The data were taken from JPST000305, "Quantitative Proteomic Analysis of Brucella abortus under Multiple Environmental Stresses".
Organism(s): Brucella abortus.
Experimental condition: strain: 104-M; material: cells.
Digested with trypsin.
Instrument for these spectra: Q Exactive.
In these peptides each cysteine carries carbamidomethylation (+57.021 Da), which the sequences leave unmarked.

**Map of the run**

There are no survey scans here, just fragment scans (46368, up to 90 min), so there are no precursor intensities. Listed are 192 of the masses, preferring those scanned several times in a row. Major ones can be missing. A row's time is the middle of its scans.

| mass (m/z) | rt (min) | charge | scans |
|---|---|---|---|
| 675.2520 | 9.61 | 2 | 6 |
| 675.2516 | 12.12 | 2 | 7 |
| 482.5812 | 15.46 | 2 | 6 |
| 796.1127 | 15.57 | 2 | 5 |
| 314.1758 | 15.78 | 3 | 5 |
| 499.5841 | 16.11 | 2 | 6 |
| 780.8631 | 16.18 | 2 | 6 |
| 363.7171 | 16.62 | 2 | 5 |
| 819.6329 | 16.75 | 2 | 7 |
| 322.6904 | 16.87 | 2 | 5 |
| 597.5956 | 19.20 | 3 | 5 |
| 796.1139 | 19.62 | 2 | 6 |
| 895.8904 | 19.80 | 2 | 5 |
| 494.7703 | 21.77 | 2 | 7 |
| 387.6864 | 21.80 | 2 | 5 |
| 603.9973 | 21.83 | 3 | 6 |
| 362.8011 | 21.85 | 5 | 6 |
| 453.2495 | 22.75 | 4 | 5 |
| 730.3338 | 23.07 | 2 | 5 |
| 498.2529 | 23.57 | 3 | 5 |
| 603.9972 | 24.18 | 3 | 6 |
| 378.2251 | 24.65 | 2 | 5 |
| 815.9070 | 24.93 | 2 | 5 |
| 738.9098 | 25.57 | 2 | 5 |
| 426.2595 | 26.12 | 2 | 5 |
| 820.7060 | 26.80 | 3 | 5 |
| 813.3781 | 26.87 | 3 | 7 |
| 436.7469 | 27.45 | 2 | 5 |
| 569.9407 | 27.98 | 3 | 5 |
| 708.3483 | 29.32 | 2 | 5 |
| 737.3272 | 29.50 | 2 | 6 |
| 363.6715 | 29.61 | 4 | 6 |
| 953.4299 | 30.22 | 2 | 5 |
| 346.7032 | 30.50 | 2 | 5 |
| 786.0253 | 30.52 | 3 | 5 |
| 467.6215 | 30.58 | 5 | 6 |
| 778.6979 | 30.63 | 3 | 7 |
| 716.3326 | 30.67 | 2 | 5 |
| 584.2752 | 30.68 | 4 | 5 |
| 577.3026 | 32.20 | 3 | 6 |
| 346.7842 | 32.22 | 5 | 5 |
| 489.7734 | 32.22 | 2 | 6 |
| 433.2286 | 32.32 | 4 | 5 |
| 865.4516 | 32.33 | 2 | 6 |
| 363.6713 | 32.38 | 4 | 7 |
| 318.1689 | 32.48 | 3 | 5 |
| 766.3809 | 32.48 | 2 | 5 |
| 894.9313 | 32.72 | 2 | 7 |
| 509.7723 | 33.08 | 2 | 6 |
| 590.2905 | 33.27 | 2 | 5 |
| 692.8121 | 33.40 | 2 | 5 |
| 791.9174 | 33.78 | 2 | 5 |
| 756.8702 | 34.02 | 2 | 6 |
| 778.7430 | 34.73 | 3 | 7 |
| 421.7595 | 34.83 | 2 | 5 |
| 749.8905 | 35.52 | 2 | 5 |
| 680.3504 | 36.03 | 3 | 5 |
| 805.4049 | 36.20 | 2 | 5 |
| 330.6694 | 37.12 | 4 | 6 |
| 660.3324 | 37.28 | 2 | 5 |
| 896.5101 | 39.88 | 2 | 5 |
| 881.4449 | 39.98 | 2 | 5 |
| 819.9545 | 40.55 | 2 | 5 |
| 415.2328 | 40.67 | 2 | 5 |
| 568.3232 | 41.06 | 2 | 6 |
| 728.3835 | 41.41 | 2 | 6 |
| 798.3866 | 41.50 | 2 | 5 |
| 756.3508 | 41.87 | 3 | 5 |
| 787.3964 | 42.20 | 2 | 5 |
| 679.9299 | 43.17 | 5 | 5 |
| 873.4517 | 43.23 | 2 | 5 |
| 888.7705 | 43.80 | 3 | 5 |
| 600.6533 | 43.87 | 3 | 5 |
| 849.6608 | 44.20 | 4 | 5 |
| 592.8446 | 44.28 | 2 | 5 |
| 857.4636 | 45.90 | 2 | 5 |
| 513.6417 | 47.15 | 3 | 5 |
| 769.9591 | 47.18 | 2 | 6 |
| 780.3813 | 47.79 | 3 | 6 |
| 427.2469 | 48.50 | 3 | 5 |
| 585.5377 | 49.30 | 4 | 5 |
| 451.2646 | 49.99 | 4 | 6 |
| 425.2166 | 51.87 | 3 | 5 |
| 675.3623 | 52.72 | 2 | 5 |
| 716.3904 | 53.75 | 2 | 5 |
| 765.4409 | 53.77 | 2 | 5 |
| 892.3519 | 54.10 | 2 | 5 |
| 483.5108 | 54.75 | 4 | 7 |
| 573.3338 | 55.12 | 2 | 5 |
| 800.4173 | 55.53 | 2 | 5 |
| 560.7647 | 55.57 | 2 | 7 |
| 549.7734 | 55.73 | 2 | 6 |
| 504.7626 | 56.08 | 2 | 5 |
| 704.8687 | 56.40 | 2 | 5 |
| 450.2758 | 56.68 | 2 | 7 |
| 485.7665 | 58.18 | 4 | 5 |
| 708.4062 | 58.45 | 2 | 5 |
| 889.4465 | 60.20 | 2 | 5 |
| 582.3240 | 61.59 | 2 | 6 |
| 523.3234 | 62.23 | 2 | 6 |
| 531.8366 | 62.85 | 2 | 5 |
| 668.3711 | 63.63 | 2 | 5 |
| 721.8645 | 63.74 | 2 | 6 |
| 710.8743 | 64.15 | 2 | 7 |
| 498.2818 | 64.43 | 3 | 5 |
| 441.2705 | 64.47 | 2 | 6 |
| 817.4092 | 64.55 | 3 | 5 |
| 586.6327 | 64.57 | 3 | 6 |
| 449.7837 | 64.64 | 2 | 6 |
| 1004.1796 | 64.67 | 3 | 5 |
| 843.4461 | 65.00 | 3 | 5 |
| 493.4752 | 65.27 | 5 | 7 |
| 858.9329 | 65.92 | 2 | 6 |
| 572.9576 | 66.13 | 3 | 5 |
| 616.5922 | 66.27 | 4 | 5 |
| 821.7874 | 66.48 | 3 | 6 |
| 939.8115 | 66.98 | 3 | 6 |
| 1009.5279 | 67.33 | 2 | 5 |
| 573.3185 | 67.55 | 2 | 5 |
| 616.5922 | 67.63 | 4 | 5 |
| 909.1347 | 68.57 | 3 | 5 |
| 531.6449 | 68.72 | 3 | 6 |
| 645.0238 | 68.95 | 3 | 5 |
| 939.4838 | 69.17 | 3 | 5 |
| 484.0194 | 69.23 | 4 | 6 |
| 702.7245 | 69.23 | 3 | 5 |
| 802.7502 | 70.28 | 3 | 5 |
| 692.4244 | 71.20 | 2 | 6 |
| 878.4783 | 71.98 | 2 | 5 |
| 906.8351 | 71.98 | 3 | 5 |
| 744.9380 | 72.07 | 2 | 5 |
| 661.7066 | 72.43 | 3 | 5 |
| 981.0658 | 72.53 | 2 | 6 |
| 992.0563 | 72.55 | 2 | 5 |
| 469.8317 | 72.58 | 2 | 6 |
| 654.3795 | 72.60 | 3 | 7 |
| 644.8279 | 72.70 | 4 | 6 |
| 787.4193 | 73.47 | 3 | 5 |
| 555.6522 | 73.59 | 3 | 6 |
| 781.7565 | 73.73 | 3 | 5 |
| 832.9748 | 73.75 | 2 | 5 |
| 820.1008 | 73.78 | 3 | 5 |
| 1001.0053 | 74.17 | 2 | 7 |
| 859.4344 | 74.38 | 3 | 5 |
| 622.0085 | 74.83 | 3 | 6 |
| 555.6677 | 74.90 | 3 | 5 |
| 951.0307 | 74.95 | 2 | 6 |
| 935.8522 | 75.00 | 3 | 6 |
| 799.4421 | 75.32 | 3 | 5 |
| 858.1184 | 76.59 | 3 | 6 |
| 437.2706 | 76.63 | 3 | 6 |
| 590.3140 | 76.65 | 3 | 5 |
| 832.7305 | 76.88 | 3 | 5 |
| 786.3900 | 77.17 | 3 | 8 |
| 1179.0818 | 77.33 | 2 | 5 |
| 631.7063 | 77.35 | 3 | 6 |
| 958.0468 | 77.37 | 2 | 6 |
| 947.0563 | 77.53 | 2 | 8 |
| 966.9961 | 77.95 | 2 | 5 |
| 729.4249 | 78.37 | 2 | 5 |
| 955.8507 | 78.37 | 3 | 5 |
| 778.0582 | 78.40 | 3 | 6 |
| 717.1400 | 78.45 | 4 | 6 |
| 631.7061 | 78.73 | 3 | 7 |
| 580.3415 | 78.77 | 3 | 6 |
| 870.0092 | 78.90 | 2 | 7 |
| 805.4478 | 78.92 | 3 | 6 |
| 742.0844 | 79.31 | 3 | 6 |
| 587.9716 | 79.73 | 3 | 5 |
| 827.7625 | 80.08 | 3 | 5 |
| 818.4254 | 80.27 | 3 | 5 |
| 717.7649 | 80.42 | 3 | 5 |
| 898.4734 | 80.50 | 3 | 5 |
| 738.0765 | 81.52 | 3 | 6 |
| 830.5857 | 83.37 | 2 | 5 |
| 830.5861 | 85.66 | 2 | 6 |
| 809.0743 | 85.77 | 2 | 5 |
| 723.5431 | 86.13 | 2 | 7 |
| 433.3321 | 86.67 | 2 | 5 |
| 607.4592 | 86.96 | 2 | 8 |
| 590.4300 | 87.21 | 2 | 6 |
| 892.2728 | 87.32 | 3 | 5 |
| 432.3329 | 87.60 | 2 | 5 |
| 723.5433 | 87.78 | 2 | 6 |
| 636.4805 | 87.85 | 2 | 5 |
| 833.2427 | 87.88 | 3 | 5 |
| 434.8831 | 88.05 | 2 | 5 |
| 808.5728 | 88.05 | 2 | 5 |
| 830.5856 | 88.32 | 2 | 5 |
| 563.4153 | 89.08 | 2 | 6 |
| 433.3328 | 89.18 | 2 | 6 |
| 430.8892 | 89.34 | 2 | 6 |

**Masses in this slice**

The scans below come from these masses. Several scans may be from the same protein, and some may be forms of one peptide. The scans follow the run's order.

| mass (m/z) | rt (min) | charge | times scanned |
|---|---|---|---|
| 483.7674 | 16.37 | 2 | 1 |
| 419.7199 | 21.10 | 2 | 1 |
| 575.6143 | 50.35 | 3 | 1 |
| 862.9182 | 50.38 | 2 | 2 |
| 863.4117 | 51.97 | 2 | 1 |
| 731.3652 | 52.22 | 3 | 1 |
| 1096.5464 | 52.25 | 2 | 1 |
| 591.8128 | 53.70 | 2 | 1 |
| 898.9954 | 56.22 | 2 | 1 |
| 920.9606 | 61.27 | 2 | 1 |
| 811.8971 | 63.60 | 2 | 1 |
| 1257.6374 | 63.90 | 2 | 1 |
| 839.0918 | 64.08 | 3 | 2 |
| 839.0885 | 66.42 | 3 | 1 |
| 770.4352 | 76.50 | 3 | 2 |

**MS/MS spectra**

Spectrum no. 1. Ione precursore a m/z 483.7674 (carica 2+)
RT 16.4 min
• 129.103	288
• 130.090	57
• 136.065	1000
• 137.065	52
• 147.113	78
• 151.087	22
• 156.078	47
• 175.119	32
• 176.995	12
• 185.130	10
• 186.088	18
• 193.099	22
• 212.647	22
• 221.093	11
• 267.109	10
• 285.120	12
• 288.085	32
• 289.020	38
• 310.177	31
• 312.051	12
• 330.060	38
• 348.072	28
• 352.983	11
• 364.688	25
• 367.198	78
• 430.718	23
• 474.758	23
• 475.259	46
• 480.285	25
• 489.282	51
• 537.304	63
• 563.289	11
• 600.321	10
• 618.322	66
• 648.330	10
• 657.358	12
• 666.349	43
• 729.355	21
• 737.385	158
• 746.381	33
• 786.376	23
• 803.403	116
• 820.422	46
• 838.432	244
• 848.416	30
Candidates: {"KTAEGLGYK": "99%"}
Protein: RbsB-2, ribose ABC transporter, periplasmic D-ribose-binding protein (rbsB-2, Q578Y0)
Peaks accounted for: 129.103 -> y1-H2O, 147.113 -> y1, 310.177 -> y2, 367.198 -> y3, 474.758 -> p-H2O++, 475.259 -> p-NH3++, 480.285 -> y4, 537.304 -> y5, 657.358 -> b7, 666.349 -> y6, 737.385 -> y7, 803.403 -> b8-NH3, 820.422 -> b8, 838.432 -> y8

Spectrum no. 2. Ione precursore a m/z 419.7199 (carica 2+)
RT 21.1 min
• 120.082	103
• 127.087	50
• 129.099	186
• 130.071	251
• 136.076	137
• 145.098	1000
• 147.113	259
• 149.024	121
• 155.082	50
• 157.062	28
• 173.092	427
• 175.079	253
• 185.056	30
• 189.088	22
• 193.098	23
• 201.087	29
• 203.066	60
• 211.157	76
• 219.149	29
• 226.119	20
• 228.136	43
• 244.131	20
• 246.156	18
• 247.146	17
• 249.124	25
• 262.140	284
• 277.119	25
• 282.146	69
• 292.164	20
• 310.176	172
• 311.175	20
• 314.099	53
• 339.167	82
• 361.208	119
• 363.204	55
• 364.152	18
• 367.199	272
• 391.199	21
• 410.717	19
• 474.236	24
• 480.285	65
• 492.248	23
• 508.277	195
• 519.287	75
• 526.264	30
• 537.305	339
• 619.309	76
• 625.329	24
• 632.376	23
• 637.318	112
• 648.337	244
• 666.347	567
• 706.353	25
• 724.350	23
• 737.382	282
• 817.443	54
Compared with scan 1, this peptide measures about 128.10 Da lighter. Recurring here: scan 1's y1, y2, y3, y4, y5, y6 and y7.
Candidates: {"TAEGLGYK": "99%"}
Protein: RbsB-2, ribose ABC transporter, periplasmic D-ribose-binding protein (rbsB-2, Q578Y0)
Peaks accounted for: 136.076 -> imm. Y, 145.098 -> a2, 147.113 -> y1, 155.082 -> b2-H2O, 173.092 -> b2, 201.087 -> internal AE, 228.136 -> internal GLG, 310.176 -> y2, 367.199 -> y3, 391.199 -> internal GLGY, 410.717 -> p-H2O++, 480.285 -> y4, 537.305 -> y5, 648.337 -> y6-H2O, 666.347 -> y6, 737.382 -> y7
Probable second peptide in the scan: DSEFVDK (2+), giving 203.066 -> b2, 262.140 -> y2, 361.208 -> y3, 508.277 -> y4, 637.318 -> y5, 724.350 -> y6

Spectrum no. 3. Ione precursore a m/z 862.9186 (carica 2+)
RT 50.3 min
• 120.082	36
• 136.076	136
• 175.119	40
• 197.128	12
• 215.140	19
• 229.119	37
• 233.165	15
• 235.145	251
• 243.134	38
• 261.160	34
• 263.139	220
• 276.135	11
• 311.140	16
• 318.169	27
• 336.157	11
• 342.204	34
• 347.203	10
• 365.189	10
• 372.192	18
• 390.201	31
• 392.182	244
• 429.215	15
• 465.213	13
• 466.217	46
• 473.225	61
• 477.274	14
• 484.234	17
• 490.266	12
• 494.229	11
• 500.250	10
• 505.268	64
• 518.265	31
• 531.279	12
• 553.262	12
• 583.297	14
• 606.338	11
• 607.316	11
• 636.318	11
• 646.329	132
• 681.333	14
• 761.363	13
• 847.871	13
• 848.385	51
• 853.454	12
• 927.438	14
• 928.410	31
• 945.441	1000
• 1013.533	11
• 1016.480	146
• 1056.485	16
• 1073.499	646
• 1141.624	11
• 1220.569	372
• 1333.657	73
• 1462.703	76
Candidates: {"YVELFGAPSDNNAATR": "99%"}
Protein: RbsB-2, ribose ABC transporter, periplasmic D-ribose-binding protein (rbsB-2, Q578Y0)
Peaks accounted for: 120.082 -> imm. F, 136.076 -> imm. Y, 175.119 -> y1, 215.140 -> internal EL-CO, 229.119 -> internal VE, 233.165 -> internal LF-CO, 235.145 -> a2, 243.134 -> internal EL, 261.160 -> internal LF, 263.139 -> b2, 276.135 -> internal FGA, 342.204 -> internal VEL, 347.203 -> y3, 372.192 -> internal ELF-H2O, 390.201 -> internal ELF, 392.182 -> b3, 473.225 -> y9++, 477.274 -> a4, 505.268 -> b4, 646.329 -> y6, 761.363 -> y7, 848.385 -> y8, 927.438 -> y9-H2O, 928.410 -> y9-NH3, 945.441 -> y9, 1016.480 -> y10, 1056.485 -> y11-NH3, 1073.499 -> y11, 1220.569 -> y12, 1333.657 -> y13, 1462.703 -> y14

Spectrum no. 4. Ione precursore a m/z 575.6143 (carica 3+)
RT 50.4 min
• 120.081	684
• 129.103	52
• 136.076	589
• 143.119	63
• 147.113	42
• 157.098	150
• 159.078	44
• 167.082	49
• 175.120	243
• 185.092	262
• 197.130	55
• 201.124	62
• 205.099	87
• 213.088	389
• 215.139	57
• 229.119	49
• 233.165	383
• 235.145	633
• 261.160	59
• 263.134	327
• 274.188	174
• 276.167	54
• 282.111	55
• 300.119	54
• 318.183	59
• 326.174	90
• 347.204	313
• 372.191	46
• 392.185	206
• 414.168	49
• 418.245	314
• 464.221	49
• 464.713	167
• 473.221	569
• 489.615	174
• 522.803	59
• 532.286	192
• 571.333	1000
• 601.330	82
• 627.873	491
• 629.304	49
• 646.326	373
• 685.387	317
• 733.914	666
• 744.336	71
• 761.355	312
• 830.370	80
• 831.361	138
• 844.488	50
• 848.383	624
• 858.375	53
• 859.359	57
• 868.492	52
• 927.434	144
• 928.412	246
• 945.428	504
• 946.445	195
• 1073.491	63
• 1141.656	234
The same neutral mass as scan 3, at another charge and at about the same time. The peaks in common include that scan's y1, y3, y6, y7, y8, y9, y9++ and y11.
Candidates: {"YVELFGAPSDNNAATR": "99%"}
Protein: RbsB-2, ribose ABC transporter, periplasmic D-ribose-binding protein (rbsB-2, Q578Y0)
Peaks accounted for: 120.081 -> imm. F, 136.076 -> imm. Y, 157.098 -> internal PS-CO, 167.082 -> internal PS-H2O, 175.120 -> y1, 185.092 -> internal PS, 201.124 -> internal VE-CO, 205.099 -> internal FG, 229.119 -> internal VE, 233.165 -> internal LF-CO, 235.145 -> a2, 261.160 -> internal LF, 263.134 -> b2, 276.167 -> y2, 282.111 -> internal PSD-H2O, 300.119 -> internal PSD, 318.183 -> internal LFG, 347.204 -> y3, 392.185 -> b3, 418.245 -> y4, 464.221 -> y9-H2O++, 464.713 -> y9-NH3++, 473.221 -> y9++, 532.286 -> y5, 629.304 -> y6-NH3, 646.326 -> y6, 744.336 -> y7-NH3, 761.355 -> y7, 830.370 -> y8-H2O, 831.361 -> y8-NH3, 848.383 -> y8, 927.434 -> y9-H2O, 928.412 -> y9-NH3, 945.428 -> y9, 1073.491 -> y11

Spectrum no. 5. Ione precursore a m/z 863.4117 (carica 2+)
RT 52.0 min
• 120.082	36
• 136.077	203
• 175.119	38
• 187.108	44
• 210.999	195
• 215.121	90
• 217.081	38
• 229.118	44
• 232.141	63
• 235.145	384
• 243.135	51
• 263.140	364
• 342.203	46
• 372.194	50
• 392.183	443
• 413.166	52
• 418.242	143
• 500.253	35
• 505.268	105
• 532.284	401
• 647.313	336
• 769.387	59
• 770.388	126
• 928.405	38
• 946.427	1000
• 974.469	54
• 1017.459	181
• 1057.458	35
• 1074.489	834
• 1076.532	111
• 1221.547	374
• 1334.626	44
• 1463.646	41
Against scan 3, the neutral mass is about 0.99 Da heavier. Recurring here: that scan's b2, b3, b4 and y1. Moved by the same mass: that scan's y6 to 647.313, y9 to 946.427, y10 to 1017.459, y11 to 1074.489, y12 to 1221.547.
Candidates: {"YVELFGAPSDN[+0.9840]NAATR": "80%", "YVELFGAPSDNN[+0.9840]AATR": "20%"}
The doubt is over which residue is modified.
Protein: RbsB-2, ribose ABC transporter, periplasmic D-ribose-binding protein (rbsB-2, Q578Y0)
Peaks accounted for, taking the likeliest candidate: 120.082 -> imm. F, 136.077 -> imm. Y, 175.119 -> y1, 229.118 -> internal VE, 235.145 -> a2, 243.135 -> internal EL, 263.140 -> b2, 342.203 -> internal VEL, 392.183 -> b3, 418.242 -> y4, 505.268 -> b4, 532.284 -> y5, 647.313 -> y6, 928.405 -> y9-H2O, 946.427 -> y9, 1017.459 -> y10, 1057.458 -> y11-NH3, 1074.489 -> y11, 1221.547 -> y12, 1334.626 -> y13

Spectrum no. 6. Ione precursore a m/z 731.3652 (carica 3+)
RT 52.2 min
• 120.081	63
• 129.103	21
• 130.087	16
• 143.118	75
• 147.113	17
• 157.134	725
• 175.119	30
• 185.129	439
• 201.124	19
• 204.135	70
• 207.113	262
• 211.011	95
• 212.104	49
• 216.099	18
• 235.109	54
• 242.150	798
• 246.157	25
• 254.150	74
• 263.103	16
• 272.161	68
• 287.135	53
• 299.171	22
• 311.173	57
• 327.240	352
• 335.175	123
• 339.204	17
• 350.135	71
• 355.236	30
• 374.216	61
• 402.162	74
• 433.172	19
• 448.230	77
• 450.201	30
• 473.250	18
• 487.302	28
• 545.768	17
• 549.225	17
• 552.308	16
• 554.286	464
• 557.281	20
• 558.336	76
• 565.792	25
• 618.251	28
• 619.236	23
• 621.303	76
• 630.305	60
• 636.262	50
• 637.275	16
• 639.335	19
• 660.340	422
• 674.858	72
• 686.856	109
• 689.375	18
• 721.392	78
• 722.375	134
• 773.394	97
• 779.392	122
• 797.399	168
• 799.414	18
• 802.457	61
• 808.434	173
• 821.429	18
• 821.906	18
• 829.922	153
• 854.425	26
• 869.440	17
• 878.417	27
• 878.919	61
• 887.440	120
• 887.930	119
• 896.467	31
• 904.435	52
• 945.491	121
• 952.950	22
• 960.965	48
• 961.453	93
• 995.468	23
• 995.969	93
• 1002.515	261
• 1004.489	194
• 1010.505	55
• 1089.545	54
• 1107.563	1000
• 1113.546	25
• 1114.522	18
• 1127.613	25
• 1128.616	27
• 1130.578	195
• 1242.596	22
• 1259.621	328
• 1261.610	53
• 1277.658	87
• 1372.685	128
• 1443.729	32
Candidates: {"AISFDTNAIEQGHSYALQAR": "99%"}
Protein: DUF306 domain-containing protein (BruAb1_0714, Q57E45)
Peaks accounted for: 120.081 -> imm. F, 157.134 -> a2, 175.119 -> y1, 185.129 -> b2, 201.124 -> internal IS, 207.113 -> internal SF-CO, 216.099 -> internal TN, 235.109 -> internal SF, 242.150 -> internal LQ, 246.157 -> y2, 254.150 -> b3-H2O, 263.103 -> internal FD, 272.161 -> b3, 287.135 -> internal TNA, 299.171 -> internal NAI, 350.135 -> internal SFD, 374.216 -> y3, 402.162 -> internal DTNA, 473.250 -> y8++, 487.302 -> y4, 557.281 -> y10-NH3++, 558.336 -> y5, 565.792 -> y10++, 621.303 -> y11-H2O++, 630.305 -> y11++, 686.856 -> y12++, 721.392 -> y6, 722.375 -> y13++, 779.392 -> y14++, 808.434 -> y7, 829.922 -> y15++, 878.417 -> y16-H2O++, 878.919 -> y16-NH3++, 887.440 -> y16++, 945.491 -> y8, 960.965 -> y17++, 995.468 -> y18-H2O++, 995.969 -> y18-NH3++, 1002.515 -> y9, 1004.489 -> y18++, 1113.546 -> y10-NH3, 1130.578 -> y10, 1242.596 -> y11-NH3, 1259.621 -> y11, 1372.685 -> y12, 1443.729 -> y13

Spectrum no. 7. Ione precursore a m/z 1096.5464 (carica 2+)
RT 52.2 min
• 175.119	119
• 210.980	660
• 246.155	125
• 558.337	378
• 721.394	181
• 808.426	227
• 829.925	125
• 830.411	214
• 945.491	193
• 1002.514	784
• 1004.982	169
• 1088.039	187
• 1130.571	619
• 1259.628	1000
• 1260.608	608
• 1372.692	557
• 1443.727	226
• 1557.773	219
The same neutral mass as scan 6, in a different charge state and at about the same time. Shared peaks include that scan's y7, y8, y9, y10, y11, y12, y13 and y15++.
Candidates: {"AISFDTNAIEQGHSYALQAR": "99%"}
Protein: DUF306 domain-containing protein (BruAb1_0714, Q57E45)
Peaks accounted for: 175.119 -> y1, 246.155 -> y2, 558.337 -> y5, 721.394 -> y6, 808.426 -> y7, 829.925 -> y15++, 945.491 -> y8, 1002.514 -> y9, 1088.039 -> p-NH3++, 1130.571 -> y10, 1259.628 -> y11, 1372.692 -> y12, 1443.727 -> y13, 1557.773 -> y14

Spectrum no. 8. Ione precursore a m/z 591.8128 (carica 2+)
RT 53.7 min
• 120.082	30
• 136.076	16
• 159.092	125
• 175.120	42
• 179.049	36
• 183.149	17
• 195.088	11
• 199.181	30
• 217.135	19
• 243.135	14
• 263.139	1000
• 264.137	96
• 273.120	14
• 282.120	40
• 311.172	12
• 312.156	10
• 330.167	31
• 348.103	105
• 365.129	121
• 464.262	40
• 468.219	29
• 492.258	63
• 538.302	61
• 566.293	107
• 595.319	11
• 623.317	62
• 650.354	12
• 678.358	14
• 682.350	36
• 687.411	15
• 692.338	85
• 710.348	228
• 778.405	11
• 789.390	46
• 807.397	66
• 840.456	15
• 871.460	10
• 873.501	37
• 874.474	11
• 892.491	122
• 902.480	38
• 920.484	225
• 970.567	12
Candidates: {"IESVHGSPIPF": "99%"}
Protein: DUF306 domain-containing protein (BruAb1_0714, Q57E45)
Peaks accounted for: 120.082 -> imm. F, 195.088 -> internal HG, 243.135 -> b2, 263.139 -> y2, 282.120 -> internal HGS, 330.167 -> b3, 538.302 -> a5, 566.293 -> b5, 595.319 -> a6, 623.317 -> b6, 682.350 -> a7, 692.338 -> b7-H2O, 710.348 -> b7, 789.390 -> b8-H2O, 807.397 -> b8, 892.491 -> a9, 902.480 -> b9-H2O, 920.484 -> b9

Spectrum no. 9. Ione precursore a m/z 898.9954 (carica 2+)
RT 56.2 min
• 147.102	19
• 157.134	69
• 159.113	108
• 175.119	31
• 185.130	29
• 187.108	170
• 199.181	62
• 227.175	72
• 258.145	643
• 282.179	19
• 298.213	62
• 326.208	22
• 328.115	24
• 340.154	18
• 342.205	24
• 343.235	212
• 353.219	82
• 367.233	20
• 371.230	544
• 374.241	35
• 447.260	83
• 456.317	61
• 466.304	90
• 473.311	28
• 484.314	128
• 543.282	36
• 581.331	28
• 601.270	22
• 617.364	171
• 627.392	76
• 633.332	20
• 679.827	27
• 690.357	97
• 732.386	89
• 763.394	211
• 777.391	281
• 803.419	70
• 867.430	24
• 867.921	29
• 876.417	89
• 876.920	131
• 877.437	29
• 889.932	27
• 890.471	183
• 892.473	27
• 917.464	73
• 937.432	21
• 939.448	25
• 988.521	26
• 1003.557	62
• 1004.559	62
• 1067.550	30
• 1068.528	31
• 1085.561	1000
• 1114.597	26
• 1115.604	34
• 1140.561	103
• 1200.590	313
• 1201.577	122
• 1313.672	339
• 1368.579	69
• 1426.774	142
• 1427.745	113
Candidates: {"SVAIILDPANADGSVGAVK": "99%"}
Protein: RbsB-2, ribose ABC transporter, periplasmic D-ribose-binding protein (rbsB-2, Q578Y0)
Peaks accounted for: 157.134 -> internal AI-CO, 159.113 -> a2, 185.130 -> internal AI, 187.108 -> b2, 199.181 -> internal II-CO, 227.175 -> internal II, 258.145 -> b3, 298.213 -> internal AII, 342.205 -> internal ILD, 343.235 -> a4, 353.219 -> b4-H2O, 371.230 -> b4, 374.241 -> y4, 456.317 -> a5, 466.304 -> b5-H2O, 473.311 -> y5, 484.314 -> b5, 543.282 -> y12++, 617.364 -> y7, 732.386 -> y8, 917.464 -> y10, 1067.550 -> y12-H2O, 1068.528 -> y12-NH3, 1085.561 -> y12, 1200.590 -> y13, 1313.672 -> y14

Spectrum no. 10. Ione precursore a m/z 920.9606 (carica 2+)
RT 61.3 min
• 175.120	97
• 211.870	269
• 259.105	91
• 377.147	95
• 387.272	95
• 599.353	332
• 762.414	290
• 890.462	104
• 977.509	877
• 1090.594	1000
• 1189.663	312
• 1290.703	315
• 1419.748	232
Candidates: {"SNGYETVLSQYPDLVR": "99%"}
Protein: RbsB-2, ribose ABC transporter, periplasmic D-ribose-binding protein (rbsB-2, Q578Y0)
Peaks accounted for: 175.120 -> y1, 259.105 -> b3, 387.272 -> y3, 599.353 -> y5, 762.414 -> y6, 977.509 -> y8, 1090.594 -> y9, 1189.663 -> y10, 1290.703 -> y11, 1419.748 -> y12

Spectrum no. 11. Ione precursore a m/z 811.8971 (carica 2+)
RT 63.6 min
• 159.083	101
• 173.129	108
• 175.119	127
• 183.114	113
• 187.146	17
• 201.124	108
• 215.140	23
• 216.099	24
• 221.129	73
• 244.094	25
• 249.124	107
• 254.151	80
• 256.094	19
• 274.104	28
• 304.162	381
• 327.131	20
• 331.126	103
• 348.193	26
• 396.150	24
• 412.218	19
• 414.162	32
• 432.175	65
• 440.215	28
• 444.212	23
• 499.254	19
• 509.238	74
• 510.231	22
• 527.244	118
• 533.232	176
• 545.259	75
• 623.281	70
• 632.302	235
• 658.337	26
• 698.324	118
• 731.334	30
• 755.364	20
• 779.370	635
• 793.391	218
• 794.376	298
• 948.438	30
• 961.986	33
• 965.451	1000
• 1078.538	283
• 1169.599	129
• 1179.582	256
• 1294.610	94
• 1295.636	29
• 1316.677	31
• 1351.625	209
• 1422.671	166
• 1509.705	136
Candidates: {"ISAGDTLWFVNDER": "99%"}
Protein: DUF306 domain-containing protein (BruAb1_0714, Q57E45)
Peaks accounted for: 173.129 -> a2, 175.119 -> y1, 183.114 -> b2-H2O, 187.146 -> internal TL-CO, 201.124 -> b2, 215.140 -> internal TL, 216.099 -> internal SAG, 244.094 -> internal AGD, 254.151 -> b3-H2O, 256.094 -> internal GDT-H2O, 274.104 -> internal GDT, 304.162 -> y2, 331.126 -> internal SAGD, 444.212 -> b5, 527.244 -> b6-H2O, 533.232 -> y4, 545.259 -> b6, 632.302 -> y5, 658.337 -> b7, 779.370 -> y6, 965.451 -> y7, 1078.538 -> y8, 1179.582 -> y9, 1294.610 -> y10, 1351.625 -> y11, 1422.671 -> y12, 1509.705 -> y13

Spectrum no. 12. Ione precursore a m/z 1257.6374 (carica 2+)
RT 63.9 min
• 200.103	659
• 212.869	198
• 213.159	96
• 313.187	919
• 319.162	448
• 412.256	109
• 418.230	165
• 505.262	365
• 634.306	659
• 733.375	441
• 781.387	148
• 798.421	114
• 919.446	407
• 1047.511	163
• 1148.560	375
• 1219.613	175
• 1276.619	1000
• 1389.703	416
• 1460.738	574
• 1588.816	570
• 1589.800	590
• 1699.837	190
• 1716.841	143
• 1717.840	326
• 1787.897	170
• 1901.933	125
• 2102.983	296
Candidates: {"AQLVSNNAQGAALGATQWVESVGDK": "99%"}
Protein: RbsB-2, ribose ABC transporter, periplasmic D-ribose-binding protein (rbsB-2, Q578Y0)
Peaks accounted for: 200.103 -> b2, 213.159 -> internal LV, 313.187 -> b3, 319.162 -> y3, 412.256 -> b4, 418.230 -> y4, 505.262 -> y5, 634.306 -> y6, 733.375 -> y7, 781.387 -> b8-NH3, 919.446 -> y8, 1047.511 -> y9, 1148.560 -> y10, 1276.619 -> y12, 1389.703 -> y13, 1460.738 -> y14, 1588.816 -> y16, 1699.837 -> y17-NH3, 1716.841 -> y17, 1787.897 -> y18, 1901.933 -> y19

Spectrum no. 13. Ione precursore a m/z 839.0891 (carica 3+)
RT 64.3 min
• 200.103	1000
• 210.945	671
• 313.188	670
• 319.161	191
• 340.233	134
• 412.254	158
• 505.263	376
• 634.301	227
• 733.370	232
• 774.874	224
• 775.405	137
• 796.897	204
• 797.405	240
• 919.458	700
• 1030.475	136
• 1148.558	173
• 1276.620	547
Candidates: {"AQLVSNN[+0.9840]AQGAALGATQWVESVGDK": "40%", "AQLVSN[+0.9840]NAQGAALGATQWVESVGDK": "40%", "AQLVSNNAQ[+0.9840]GAALGATQWVESVGDK": "10%"}
Protein: RbsB-2, ribose ABC transporter, periplasmic D-ribose-binding protein (rbsB-2, Q578Y0)
Peaks accounted for, taking the likeliest candidate: 200.103 -> b2, 313.188 -> b3, 319.161 -> y3, 412.254 -> b4, 505.263 -> y5, 634.301 -> y6, 733.370 -> y7, 919.458 -> y8, 1030.475 -> y9-NH3, 1148.558 -> y10, 1276.620 -> y12

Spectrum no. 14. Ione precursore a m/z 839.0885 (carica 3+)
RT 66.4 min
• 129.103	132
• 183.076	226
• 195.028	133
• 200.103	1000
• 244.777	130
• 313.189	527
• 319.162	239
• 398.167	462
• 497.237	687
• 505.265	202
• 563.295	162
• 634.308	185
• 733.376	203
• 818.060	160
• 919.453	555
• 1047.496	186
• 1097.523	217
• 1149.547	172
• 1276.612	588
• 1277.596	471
Candidates: {"AQLVSNNAQGAALGATQ[+0.9840]WVESVGDK": "45%", "AQLVSN[+0.9840]NAQGAALGATQWVESVGDK": "20%", "AQLVSNN[+0.9840]AQGAALGATQWVESVGDK": "20%", "AQLVSNNAQ[+0.9840]GAALGATQWVESVGDK": "5%"}
Protein: RbsB-2, ribose ABC transporter, periplasmic D-ribose-binding protein (rbsB-2, Q578Y0)
Peaks accounted for, taking the likeliest candidate: 129.103 -> y1-H2O, 183.076 -> b2-NH3, 200.103 -> b2, 313.189 -> b3, 319.162 -> y3, 505.265 -> y5, 634.308 -> y6, 733.376 -> y7, 919.453 -> y8, 1149.547 -> y10, 1277.596 -> y12

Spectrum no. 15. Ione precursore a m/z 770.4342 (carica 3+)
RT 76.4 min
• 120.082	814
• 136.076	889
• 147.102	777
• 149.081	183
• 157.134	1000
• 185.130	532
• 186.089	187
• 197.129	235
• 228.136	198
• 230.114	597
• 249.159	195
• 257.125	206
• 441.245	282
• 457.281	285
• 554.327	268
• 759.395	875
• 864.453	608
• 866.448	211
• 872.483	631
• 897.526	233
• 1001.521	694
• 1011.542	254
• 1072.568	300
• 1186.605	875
Candidates: {"AIAANIPVFLINAEINQEGLAK": "90%"}
Protein: RbsB-2, ribose ABC transporter, periplasmic D-ribose-binding protein (rbsB-2, Q578Y0)
Peaks accounted for: 120.082 -> imm. F, 157.134 -> a2, 185.130 -> b2, 186.089 -> internal AN, 197.129 -> internal PV, 228.136 -> internal NI, 257.125 -> internal AAN, 441.245 -> b5, 457.281 -> internal IPVF, 554.327 -> b6, 759.395 -> y7, 872.483 -> y8, 897.526 -> b9, 1001.521 -> y9, 1072.568 -> y10, 1186.605 -> y11

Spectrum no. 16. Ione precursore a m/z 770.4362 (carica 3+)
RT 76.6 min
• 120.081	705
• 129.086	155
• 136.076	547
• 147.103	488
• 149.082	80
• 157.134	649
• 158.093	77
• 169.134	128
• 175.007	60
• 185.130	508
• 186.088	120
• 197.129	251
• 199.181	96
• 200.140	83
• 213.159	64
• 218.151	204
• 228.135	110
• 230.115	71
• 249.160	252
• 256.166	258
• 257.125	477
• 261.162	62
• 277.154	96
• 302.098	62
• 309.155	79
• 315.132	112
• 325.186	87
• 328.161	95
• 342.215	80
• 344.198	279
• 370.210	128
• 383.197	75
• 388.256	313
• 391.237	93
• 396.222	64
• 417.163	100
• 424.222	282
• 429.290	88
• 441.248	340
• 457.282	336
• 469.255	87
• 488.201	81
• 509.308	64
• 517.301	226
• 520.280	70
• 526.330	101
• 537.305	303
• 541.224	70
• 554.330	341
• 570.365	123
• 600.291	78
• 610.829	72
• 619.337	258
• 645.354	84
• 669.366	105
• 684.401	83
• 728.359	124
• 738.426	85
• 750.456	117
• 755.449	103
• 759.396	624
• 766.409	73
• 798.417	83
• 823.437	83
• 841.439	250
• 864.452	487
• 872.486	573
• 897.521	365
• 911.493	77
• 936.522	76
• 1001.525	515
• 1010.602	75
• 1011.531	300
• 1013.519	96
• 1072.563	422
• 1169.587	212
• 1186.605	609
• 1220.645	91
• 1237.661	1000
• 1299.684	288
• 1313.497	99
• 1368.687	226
The same precursor as scan 15 and at about the same time. Recurring here: that scan's b5, b6, b9, y7, y8, y9, y10 and y11.
Candidates: {"AIAANIPVFLINAEINQEGLAK": "99%"}
Protein: RbsB-2, ribose ABC transporter, periplasmic D-ribose-binding protein (rbsB-2, Q578Y0)
Peaks accounted for: 120.081 -> imm. F, 157.134 -> a2, 158.093 -> internal AN-CO, 169.134 -> internal PV-CO, 185.130 -> b2, 186.088 -> internal AN, 197.129 -> internal PV, 200.140 -> y2-H2O, 218.151 -> y2, 228.135 -> internal NI, 256.166 -> b3, 257.125 -> internal AAN, 261.162 -> internal FL, 315.132 -> internal NAE, 325.186 -> internal NIP, 344.198 -> internal PVF, 370.210 -> internal IAAN, 388.256 -> y4, 396.222 -> internal ANIP, 424.222 -> b5-NH3, 441.248 -> b5, 457.282 -> internal IPVF, 517.301 -> y5, 537.305 -> b6-NH3, 554.330 -> b6, 570.365 -> internal PVFLI, 645.354 -> y6, 750.456 -> b8, 759.396 -> y7, 872.486 -> y8, 897.521 -> b9, 1001.525 -> y9, 1010.602 -> b10, 1072.563 -> y10, 1169.587 -> y11-NH3, 1186.605 -> y11, 1299.684 -> y12

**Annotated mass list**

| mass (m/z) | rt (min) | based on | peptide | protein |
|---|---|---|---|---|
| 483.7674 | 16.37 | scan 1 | KTAEGLGYK | rbsB-2 |
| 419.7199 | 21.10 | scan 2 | TAEGLGYK | rbsB-2 |
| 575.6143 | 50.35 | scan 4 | YVELFGAPSDNNAATR | rbsB-2 |
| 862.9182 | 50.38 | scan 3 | YVELFGAPSDNNAATR | rbsB-2 |
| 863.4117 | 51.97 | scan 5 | YVELFGAPSDN[+0.9840]NAATR (site uncertain) | rbsB-2 |
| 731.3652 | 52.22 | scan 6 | AISFDTNAIEQGHSYALQAR | DUF306 domain-containing protein (Q57E45) |
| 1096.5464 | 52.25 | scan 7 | AISFDTNAIEQGHSYALQAR | DUF306 domain-containing protein (Q57E45) |
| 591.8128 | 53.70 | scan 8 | IESVHGSPIPF | DUF306 domain-containing protein (Q57E45) |
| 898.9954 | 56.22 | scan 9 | SVAIILDPANADGSVGAVK | rbsB-2 |
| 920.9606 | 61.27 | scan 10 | SNGYETVLSQYPDLVR | rbsB-2 |
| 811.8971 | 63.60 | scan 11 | ISAGDTLWFVNDER | DUF306 domain-containing protein (Q57E45) |
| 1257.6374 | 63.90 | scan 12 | AQLVSNNAQGAALGATQWVESVGDK | rbsB-2 |
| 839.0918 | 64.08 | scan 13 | AQLVSNN[+0.9840]AQGAALGATQWVESVGDK (uncertain) | rbsB-2 |
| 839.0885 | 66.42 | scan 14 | AQLVSNNAQGAALGATQ[+0.9840]WVESVGDK (uncertain) | rbsB-2 |
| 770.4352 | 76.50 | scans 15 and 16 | AIAANIPVFLINAEINQEGLAK | rbsB-2 |

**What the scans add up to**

- Scans 1, 2, 3, 4, 5, 9, 10, 12, 13, 14, 15 and 16: 7 peptides of RbsB-2, ribose ABC transporter, periplasmic D-ribose-binding protein (rbsB-2, Q578Y0). These scans cover residues 50-58, 83-101, 103-149 and 152-183 of its 315 residues.
- Scans 6, 7, 8 and 11: 3 peptides of DUF306 domain-containing protein (BruAb1_0714, Q57E45). These scans cover residues 84-128 of its 271 residues.